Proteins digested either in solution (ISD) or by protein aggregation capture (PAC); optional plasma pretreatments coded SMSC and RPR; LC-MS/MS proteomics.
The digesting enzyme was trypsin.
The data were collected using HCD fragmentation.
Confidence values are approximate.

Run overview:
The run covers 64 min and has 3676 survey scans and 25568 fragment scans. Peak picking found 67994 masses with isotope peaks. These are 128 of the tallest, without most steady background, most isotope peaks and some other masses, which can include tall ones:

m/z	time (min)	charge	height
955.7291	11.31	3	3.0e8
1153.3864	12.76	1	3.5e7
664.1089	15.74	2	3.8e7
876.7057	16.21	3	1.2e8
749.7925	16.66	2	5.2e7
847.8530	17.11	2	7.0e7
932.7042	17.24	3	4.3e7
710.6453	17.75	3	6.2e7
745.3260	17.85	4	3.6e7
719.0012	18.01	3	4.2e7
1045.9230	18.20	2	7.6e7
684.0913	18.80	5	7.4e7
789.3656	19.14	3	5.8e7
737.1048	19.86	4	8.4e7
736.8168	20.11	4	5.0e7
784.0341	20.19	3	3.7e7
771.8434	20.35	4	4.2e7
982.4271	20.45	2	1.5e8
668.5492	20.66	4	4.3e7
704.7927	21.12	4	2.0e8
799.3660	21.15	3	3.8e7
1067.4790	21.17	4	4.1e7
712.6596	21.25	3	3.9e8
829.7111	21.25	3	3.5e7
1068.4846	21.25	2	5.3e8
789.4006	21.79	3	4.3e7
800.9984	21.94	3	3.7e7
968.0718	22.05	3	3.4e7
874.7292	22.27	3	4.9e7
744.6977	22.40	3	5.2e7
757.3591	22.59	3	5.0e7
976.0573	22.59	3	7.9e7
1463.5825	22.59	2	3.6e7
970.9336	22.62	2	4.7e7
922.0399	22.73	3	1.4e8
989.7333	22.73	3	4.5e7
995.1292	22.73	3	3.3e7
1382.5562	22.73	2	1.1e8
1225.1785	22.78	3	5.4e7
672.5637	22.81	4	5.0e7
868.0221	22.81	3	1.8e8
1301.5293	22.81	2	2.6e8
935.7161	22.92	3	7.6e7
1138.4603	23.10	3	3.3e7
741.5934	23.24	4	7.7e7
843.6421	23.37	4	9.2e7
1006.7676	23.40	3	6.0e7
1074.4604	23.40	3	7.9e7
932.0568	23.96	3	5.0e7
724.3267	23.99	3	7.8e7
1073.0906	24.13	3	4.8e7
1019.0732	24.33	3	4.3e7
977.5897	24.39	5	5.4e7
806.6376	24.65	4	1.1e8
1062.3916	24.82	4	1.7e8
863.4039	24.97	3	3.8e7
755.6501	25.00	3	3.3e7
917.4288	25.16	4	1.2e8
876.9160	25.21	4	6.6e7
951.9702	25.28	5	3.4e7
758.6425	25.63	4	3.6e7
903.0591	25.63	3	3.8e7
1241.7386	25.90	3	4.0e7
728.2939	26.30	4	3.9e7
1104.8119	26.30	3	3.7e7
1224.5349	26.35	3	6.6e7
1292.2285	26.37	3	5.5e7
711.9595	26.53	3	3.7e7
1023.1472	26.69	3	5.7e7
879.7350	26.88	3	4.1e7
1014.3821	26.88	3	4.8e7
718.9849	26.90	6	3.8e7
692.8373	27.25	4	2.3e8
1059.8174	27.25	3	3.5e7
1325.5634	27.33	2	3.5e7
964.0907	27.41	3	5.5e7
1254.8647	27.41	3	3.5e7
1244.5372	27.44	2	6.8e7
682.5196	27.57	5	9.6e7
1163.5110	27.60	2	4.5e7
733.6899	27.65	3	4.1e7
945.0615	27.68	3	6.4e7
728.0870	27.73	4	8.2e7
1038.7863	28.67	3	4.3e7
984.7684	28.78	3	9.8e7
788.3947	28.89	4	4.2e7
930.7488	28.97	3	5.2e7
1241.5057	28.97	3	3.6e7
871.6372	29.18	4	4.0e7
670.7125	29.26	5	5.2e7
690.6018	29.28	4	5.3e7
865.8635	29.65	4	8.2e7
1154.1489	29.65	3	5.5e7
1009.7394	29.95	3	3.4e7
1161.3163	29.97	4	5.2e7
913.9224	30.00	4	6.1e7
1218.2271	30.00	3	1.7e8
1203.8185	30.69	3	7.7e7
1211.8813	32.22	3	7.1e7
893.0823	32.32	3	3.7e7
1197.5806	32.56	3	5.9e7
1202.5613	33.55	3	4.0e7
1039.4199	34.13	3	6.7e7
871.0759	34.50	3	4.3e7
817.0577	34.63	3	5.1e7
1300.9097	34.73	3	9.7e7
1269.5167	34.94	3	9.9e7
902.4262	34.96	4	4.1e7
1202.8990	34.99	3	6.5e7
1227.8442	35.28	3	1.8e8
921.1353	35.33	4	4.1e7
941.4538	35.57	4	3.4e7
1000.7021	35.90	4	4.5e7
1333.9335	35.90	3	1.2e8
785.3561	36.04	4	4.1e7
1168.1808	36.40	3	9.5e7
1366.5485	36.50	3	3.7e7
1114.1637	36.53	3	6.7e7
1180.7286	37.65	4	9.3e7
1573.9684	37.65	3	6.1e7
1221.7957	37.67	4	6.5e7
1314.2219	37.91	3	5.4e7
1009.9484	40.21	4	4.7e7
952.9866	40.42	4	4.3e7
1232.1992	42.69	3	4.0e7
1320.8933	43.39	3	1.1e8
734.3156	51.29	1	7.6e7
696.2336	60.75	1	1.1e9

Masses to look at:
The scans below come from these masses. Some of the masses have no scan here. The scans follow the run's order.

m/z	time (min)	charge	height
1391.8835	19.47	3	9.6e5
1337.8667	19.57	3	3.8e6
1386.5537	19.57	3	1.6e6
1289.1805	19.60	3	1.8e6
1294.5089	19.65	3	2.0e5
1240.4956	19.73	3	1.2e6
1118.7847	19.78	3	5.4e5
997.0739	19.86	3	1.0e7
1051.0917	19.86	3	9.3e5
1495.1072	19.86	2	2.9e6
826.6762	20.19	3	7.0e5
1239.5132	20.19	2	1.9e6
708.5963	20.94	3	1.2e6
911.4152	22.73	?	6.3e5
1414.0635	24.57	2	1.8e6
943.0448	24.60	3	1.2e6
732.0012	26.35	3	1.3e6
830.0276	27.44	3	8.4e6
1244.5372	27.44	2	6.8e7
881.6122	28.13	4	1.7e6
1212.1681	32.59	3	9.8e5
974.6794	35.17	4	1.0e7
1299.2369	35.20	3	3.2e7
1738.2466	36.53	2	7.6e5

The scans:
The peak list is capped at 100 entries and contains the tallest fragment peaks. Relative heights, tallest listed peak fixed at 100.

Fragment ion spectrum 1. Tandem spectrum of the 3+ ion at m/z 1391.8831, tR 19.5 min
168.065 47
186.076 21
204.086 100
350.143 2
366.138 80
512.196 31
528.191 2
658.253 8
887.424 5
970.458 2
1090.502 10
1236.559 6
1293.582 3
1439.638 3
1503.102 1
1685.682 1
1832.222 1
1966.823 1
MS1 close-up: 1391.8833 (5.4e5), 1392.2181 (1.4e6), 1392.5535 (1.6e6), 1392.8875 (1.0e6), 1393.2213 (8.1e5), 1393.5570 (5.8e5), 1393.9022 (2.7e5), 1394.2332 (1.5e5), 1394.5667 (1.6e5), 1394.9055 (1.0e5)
First choice: none found

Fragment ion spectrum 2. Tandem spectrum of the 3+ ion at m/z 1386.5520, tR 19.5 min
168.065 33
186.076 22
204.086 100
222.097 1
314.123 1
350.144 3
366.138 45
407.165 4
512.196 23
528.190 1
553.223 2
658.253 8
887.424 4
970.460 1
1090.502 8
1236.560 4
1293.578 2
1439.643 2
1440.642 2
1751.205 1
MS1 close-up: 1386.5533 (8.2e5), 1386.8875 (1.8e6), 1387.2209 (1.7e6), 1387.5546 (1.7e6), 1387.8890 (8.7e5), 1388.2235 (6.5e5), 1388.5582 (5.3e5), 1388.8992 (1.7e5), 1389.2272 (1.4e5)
First choice: unidentified

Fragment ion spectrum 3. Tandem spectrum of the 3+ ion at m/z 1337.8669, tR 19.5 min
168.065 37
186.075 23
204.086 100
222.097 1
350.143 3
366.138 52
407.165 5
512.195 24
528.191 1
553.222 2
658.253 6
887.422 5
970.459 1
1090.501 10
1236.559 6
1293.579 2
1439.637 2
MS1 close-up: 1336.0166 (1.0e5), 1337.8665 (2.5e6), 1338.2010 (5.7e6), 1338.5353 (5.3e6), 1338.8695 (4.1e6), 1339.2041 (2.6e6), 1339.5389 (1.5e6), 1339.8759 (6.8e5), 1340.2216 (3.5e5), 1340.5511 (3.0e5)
First choice: unassigned

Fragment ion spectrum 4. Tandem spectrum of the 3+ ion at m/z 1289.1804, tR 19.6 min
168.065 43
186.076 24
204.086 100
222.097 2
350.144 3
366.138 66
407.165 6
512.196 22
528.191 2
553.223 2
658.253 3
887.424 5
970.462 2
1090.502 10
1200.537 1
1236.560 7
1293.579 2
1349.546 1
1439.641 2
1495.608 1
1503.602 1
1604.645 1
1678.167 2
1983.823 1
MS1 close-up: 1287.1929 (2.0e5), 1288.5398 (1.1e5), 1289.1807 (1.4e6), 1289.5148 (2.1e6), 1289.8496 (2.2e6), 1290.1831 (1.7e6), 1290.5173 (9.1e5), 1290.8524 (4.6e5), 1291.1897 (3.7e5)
First choice: unassigned

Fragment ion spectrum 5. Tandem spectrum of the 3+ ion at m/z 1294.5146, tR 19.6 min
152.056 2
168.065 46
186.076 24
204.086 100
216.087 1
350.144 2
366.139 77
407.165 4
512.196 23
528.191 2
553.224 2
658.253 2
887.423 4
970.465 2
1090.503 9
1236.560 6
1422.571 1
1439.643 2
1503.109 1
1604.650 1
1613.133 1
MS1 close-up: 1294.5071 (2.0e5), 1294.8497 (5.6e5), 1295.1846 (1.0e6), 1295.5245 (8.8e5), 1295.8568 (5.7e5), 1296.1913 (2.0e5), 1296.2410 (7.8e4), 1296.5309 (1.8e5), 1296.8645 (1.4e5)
First choice: none found

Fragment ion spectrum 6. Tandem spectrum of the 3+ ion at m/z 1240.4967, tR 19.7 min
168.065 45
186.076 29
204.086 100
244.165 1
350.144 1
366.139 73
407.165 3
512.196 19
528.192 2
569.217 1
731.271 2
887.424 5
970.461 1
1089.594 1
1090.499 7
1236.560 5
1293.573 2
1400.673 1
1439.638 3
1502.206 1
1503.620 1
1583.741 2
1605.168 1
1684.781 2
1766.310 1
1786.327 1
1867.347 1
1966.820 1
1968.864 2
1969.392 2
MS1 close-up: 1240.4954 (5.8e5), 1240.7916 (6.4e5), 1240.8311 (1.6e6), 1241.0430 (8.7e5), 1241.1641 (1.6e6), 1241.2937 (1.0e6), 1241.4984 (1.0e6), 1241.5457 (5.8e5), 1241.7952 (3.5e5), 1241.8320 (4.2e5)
First choice: unassigned

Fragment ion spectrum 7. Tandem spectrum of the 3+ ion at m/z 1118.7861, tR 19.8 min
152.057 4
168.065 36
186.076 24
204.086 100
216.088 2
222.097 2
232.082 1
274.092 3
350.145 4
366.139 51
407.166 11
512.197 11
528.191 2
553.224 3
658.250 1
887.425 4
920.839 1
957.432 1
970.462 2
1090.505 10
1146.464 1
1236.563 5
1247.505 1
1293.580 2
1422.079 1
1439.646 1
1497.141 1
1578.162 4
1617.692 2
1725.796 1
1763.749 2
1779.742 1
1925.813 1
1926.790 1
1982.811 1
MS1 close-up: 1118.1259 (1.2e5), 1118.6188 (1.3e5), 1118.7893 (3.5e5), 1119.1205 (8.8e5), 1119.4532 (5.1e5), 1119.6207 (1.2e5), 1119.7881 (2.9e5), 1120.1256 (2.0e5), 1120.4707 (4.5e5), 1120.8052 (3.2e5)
First choice: unidentified

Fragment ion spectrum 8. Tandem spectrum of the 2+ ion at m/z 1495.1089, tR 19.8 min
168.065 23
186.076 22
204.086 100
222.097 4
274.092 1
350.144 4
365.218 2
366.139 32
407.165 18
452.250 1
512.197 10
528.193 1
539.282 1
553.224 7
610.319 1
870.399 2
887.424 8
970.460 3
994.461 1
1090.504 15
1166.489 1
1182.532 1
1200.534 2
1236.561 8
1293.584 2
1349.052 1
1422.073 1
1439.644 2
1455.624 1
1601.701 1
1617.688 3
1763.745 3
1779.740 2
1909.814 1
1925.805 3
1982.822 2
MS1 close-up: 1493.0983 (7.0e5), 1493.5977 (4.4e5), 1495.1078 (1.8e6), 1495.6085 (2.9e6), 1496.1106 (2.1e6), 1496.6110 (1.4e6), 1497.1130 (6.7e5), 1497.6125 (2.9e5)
First choice: YNASSFAK with an N-glycan of about 2102 Da, composition not settled
Conf.: 90%
Peak assignments:
oxonium HexNAc-2H2O	168.065
oxonium HexNAc-H2O	186.076
oxonium HexNAc	204.086
y3+	365.218
oxonium HexHexNAc	366.139
y4+	452.250
oxonium HexHexNAcFuc	512.197
oxonium Hex2HexNAc	528.193
y5+	539.282
y6+	610.319
Y0+	887.424
Y1+	1090.504
Y1+Fuc+	1236.561
Y2+	1293.584
Y2+Fuc+	1439.644
Y3+	1455.624
Y4+	1617.688
Y5+	1779.740

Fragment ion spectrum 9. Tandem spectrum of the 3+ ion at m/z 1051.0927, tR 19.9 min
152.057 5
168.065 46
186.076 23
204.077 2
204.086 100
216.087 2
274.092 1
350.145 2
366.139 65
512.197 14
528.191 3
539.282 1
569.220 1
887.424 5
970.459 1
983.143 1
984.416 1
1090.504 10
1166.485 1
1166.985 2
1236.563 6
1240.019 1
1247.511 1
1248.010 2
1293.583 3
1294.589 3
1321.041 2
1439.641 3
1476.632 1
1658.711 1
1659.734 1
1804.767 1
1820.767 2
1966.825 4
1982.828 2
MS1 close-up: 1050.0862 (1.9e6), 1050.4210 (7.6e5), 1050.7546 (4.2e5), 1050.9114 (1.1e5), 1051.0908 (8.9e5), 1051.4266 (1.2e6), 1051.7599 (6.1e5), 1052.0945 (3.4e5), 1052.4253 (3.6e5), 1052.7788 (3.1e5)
First choice: unknown

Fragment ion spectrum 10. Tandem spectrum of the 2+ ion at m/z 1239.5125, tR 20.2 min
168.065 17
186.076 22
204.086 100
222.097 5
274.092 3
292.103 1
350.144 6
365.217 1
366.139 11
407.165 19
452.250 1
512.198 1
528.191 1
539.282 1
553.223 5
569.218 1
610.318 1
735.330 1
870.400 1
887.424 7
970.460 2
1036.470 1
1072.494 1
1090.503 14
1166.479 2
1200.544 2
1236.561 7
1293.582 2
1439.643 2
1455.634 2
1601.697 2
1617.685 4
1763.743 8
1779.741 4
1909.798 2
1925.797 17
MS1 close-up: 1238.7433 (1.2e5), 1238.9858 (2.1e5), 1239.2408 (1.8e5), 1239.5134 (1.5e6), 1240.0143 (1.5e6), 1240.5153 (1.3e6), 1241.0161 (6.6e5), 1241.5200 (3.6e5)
First choice: YNASSFAK, glycosylated (about 1591 Da of glycan, composition uncertain)
Conf.: 90%
Peak assignments:
oxonium HexNAc-2H2O	168.065
oxonium HexNAc-H2O	186.076
oxonium HexNAc	204.086
y3+	365.217
oxonium HexHexNAc	366.139
y4+	452.250
oxonium HexHexNAcFuc	512.198
oxonium Hex2HexNAc	528.191
y5+	539.282
y6+	610.318
Y0+	887.424
Y1+	1090.503
Y1+Fuc+	1236.561
Y2+	1293.582
Y2+Fuc+	1439.643
Y3+	1455.634
Y4+	1617.685
Y5+	1779.741

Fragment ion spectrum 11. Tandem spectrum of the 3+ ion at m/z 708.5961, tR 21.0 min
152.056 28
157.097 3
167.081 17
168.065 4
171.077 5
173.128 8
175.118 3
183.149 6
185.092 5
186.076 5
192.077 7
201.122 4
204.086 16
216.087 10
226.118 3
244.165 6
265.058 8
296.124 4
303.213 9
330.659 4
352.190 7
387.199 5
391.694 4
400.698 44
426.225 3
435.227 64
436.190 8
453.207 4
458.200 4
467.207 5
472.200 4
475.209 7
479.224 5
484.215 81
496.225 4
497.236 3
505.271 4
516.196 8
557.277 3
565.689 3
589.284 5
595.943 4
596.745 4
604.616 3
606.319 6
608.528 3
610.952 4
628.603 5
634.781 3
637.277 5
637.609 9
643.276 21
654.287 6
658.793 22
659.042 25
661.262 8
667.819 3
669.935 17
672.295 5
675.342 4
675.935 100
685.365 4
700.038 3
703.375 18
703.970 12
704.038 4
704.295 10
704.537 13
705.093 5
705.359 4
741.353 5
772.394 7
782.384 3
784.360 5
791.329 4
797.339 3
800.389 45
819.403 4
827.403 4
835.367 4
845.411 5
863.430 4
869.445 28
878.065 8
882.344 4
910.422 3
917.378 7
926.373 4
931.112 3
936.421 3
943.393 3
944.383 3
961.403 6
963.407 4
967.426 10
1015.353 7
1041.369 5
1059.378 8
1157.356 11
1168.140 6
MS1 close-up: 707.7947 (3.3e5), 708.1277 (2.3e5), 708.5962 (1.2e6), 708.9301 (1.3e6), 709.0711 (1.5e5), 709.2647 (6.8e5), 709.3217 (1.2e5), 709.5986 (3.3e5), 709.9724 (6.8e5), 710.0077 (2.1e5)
First choice: TS(ph)SKES(ph)S(ph)PIPS(ph)PTSDRK
Conf.: 30%
Next best: T(ph)SSKES(ph)S(ph)PIPS(ph)PTSDRK (confidence 25%); TS(ph)S(ph)KESS(ph)PIPS(ph)PTSDRK (confidence 10%); T(ph)SS(ph)KESS(ph)PIPS(ph)PTSDRK (confidence 10%)
Peak assignments (first sequence):
b2-H3PO4+	171.077
y2+	303.213
y6++	352.190
y8-H3PO4++	435.227
y8-H2O++	475.209
y8++	484.215
y4+	505.271
y10++	589.284
y5+	606.319
parent-H3PO4+++	675.935
y6-H2O+	685.365
y6+	703.375
y7-H3PO4+	772.394
y8-H3PO4+	869.445
y8+	967.426
b9-H3PO4+	1059.378
b9+	1157.356

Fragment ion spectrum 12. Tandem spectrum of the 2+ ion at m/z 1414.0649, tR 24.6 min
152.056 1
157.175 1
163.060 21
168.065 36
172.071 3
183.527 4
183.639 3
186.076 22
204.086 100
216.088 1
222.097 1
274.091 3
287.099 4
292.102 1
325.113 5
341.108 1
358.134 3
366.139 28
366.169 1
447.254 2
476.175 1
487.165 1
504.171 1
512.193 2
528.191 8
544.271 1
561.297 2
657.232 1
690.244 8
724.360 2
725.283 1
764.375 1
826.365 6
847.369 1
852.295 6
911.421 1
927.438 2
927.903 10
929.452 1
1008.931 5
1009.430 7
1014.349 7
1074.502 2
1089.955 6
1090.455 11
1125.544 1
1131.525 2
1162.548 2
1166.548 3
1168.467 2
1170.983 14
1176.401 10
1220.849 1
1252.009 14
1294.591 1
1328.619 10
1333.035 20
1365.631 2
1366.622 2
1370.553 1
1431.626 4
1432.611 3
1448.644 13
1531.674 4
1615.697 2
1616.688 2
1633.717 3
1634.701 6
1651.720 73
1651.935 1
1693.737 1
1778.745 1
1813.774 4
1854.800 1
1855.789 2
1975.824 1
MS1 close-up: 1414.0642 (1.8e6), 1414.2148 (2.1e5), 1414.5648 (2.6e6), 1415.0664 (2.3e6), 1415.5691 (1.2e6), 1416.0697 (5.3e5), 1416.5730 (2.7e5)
First choice: NGDAYGFYNNSVK, glycosylated (about 1378 Da of glycan, composition uncertain)
Conf.: 90%
Peak assignments:
oxonium HexNAc-2H2O	168.065
b2+	172.071
oxonium HexNAc-H2O	186.076
oxonium HexNAc	204.086
b3+	287.099
b4-NH3+	341.108
b4+	358.134
oxonium HexHexNAc	366.139
y4+	447.254
b5-NH3+	504.171
oxonium Hex2HexNAc	528.191
y5-NH3+	544.271
y5+	561.297
y6+	724.360
b7+	725.283
Y1++	826.365
y8-NH3+	911.421
Y2++	927.903
Y3++	1008.931
Y3++ isotope	1009.430
Y4++	1089.955
Y4++ isotope	1090.455
y10+	1162.548
Y5++	1170.983
Y0+	1448.644
Y1+	1651.720
Y2+	1854.800
Y2+ isotope	1855.789

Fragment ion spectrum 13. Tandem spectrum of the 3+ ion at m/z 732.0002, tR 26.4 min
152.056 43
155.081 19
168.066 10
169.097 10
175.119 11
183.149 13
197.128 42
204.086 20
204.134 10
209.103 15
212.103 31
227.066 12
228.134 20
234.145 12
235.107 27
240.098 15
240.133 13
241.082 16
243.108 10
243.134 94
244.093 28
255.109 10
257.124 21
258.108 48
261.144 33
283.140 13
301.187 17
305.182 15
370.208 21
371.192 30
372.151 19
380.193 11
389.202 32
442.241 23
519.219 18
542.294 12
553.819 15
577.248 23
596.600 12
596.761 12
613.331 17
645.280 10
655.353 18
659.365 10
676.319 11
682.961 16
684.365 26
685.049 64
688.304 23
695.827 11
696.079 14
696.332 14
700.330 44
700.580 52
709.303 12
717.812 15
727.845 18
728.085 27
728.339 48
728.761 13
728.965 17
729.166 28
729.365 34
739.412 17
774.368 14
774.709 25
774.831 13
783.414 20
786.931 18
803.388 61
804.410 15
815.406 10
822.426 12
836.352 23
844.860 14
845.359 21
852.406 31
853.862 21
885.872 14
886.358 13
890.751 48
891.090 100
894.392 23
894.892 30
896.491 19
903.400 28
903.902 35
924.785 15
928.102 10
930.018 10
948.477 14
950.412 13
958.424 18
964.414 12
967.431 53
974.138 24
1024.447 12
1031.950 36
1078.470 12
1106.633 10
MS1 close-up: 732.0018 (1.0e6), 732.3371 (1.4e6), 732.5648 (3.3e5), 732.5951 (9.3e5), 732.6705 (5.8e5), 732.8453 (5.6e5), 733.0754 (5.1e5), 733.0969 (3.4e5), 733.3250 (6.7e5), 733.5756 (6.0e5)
First choice: GGPPGQFHDNANGGQNGTVQEI
Conf.: 90%
Peak assignments:
b3+	212.103
internal ANG	243.108
y2-H2O+	243.134
y2+	261.144
internal PGQ	283.140
y3-H2O+	371.192
internal PPGQ	380.193
y3+	389.202
b12++	596.761
b15-NH3++	709.303
b15++	717.812
b16++	774.831
b18-H2O++	844.860
b18-NH3++	845.359
b18++	853.862
b19-H2O++	894.392
b19-NH3++	894.892
b19++	903.400
b19++ isotope	903.902
b20-H2O++	958.424
b20++	967.431
b21++	1031.950
b11+	1078.470

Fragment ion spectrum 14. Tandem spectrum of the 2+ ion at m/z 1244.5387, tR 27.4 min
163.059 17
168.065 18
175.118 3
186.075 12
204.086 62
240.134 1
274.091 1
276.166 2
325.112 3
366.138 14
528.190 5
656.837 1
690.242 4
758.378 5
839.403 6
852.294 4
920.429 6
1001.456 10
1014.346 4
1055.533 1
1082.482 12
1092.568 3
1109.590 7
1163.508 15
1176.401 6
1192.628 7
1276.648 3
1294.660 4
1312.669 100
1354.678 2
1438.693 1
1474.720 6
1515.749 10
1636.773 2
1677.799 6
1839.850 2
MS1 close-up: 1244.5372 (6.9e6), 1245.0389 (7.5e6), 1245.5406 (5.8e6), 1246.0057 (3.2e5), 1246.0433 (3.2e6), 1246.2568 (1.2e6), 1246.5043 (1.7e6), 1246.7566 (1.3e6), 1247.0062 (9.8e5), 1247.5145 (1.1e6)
First choice: GSLSYLN(HexNAc2Hex6)VTR
Conf.: 90%
Peak assignments:
oxonium HexNAc-2H2O	168.065
y1+	175.118
oxonium HexNAc-H2O	186.075
oxonium HexNAc	204.086
b3-H2O+	240.134
y2+	276.166
oxonium HexHexNAc	366.138
oxonium Hex2HexNAc	528.190
Y1++	656.837
Y2++	758.378
Y3++	839.403
Y4++	920.429
Y5++	1001.456
Y0+	1109.590
Y1+	1312.669
Y2+	1515.749
Y3+	1677.799
Y4+	1839.850

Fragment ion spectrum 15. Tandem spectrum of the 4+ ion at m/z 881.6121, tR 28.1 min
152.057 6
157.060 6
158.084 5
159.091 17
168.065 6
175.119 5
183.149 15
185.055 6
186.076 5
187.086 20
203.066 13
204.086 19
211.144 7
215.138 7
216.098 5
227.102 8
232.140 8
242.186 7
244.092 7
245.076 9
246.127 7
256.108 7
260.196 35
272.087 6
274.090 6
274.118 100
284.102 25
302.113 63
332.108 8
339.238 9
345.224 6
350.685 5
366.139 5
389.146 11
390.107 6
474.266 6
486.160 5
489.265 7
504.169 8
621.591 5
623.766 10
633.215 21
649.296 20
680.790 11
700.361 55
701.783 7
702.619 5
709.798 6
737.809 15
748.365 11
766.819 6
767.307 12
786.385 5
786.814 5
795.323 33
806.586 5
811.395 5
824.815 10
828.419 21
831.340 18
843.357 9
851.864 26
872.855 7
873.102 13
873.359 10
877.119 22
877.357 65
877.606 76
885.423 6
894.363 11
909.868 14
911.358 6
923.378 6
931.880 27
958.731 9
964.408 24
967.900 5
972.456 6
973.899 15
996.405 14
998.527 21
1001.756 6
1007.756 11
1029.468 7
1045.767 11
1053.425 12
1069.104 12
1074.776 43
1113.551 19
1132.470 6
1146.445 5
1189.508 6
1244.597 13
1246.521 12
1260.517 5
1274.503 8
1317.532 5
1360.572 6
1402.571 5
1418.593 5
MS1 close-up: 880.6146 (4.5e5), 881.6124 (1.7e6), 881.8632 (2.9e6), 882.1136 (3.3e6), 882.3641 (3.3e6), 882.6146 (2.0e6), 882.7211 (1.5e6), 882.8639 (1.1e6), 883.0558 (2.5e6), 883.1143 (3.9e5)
First choice: DWSDEPIKEC(cam)GTNEC(cam)LDNNGGC(cam)SHVC(cam)NDLK
Conf.: 99%
Peak assignments:
imm. W	159.091
internal PI-CO	183.149
internal SD-H2O	185.055
internal SD	203.066
internal PI	211.144
internal TN	216.098
internal EP	227.102
y2-H2O+	242.186
internal NE	244.092
internal DE	245.076
y2+	260.196
a2+	274.118
b2-H2O+	284.102
b2+	302.113
internal SDE	332.108
internal PIK	339.238
b3+	389.146
internal C(cam)ND	390.107
b4-H2O+	486.160
y4+	489.265
b4+	504.169
y16+++	621.591
y11++	623.766
b5+	633.215
y5+	649.296
y12++	680.790
y18+++	702.619
b12++	709.798
y13++	737.809
y6+	748.365
b13++	766.819
y14-NH3++	786.814
y14++	795.323
b14++	831.340
b7+	843.357
y15++	851.864
parent-NH3++++	877.357
parent-NH3++++ isotope	877.606
y7+	885.423
y23+++	894.363
b15++	911.358
y16++	931.880
y25+++	964.408
b16++	967.900
y8+	972.456
y17++	996.405
y27+++	1045.767
y18++	1053.425
y28+++	1074.776
y10+	1189.508
y11+	1246.521
b10+	1260.517
b11+	1317.532
y12+	1360.572
b12+	1418.593

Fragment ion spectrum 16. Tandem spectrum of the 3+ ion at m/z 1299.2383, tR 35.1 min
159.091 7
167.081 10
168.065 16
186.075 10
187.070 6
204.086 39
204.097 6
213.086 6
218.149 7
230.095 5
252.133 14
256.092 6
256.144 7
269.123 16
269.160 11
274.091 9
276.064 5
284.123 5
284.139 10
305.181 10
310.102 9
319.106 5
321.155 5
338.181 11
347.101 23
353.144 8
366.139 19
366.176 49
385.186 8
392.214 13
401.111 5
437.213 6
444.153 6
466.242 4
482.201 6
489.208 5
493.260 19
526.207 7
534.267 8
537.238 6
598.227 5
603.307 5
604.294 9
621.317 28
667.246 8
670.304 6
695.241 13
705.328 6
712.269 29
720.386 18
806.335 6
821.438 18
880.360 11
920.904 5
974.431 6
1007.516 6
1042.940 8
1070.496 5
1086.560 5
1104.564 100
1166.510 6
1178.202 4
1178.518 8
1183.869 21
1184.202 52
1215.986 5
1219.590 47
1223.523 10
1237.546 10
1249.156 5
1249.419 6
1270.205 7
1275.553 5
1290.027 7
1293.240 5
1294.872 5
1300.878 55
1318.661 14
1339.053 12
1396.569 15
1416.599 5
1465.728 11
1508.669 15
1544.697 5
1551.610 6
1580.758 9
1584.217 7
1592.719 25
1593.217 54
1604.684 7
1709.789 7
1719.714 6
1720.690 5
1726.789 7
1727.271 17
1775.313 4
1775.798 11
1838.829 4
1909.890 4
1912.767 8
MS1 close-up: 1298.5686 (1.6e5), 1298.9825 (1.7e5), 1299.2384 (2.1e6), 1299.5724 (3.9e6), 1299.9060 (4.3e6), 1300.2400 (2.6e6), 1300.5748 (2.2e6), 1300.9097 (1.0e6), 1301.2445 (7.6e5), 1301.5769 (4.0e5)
First choice: ADC(cam)PPGNPAPTSNHGPDATEAEEDFVDPWTVQTSSAK
Conf.: 99%
Peak assignments:
imm. W	159.091
b2+	187.070
internal PD	213.086
y2+	218.149
internal PPG	252.133
internal PW-CO	256.144
internal PGN	269.123
internal DC(cam)	276.064
internal PDA	284.123
internal PW	284.139
y3+	305.181
a3+	319.106
b3+	347.101
internal PPGN	366.176
internal PWT	385.186
y4+	392.214
internal PGNPA	437.213
b4+	444.153
y5+	493.260
internal PPGNPA	534.267
internal PTSNH	537.238
b6+	598.227
y6-H2O+	603.307
y6-NH3+	604.294
y6+	621.317
b7-NH3+	695.241
b7+	712.269
y7+	720.386
y8+	821.438
b9+	880.360
y9+	1007.516
y19++	1070.496
y10-H2O+	1086.560
y10+	1104.564
y34+++	1183.869
y34+++ isotope	1184.202
b24++	1215.986
y11+	1219.590
y36+++	1275.553
parent-H2O+++	1293.240
y12+	1318.661
b26++	1339.053
b27++	1396.569
b14+	1416.599
y13+	1465.728
y28++	1508.669
y14+	1580.758
y30-NH3++	1584.217
y30++	1592.719
y30++ isotope	1593.217
y15+	1709.789
y33++	1726.789
y34++	1775.313
y16+	1838.829
y17+	1909.890

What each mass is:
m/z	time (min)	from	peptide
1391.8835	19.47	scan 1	unlabelled
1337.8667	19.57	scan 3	unlabelled
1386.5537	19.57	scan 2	unlabelled
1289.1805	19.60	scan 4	unlabelled
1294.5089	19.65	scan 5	unlabelled
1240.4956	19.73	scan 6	unlabelled
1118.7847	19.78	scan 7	unlabelled
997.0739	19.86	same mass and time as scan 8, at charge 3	YNASSFAK with an N-glycan of about 2102 Da, composition not settled
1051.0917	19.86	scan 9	unlabelled
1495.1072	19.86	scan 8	YNASSFAK plus an N-glycan near 2102 Da; its composition is open
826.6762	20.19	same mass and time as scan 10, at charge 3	YNASSFAK, glycosylated (about 1591 Da of glycan, composition uncertain)
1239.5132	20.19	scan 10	YNASSFAK carrying about 1591 Da of N-glycan of unsettled composition
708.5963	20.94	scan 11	TS(ph)SKES(ph)S(ph)PIPS(ph)PTSDRK (only a guess)
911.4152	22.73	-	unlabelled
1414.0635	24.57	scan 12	NGDAYGFYNNSVK, glycosylated (about 1378 Da of glycan, composition uncertain)
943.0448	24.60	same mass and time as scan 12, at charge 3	NGDAYGFYNNSVK with an N-glycan of about 1378 Da, composition not settled
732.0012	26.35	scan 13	GGPPGQFHDNANGGQNGTVQEI
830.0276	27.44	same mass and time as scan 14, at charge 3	GSLSYLN(HexNAc2Hex6)VTR
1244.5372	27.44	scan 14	GSLSYLN(HexNAc2Hex6)VTR
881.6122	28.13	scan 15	DWSDEPIKEC(cam)GTNEC(cam)LDNNGGC(cam)SHVC(cam)NDLK
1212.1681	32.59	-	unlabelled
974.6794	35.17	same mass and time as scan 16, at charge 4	ADC(cam)PPGNPAPTSNHGPDATEAEEDFVDPWTVQTSSAK
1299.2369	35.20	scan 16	ADC(cam)PPGNPAPTSNHGPDATEAEEDFVDPWTVQTSSAK
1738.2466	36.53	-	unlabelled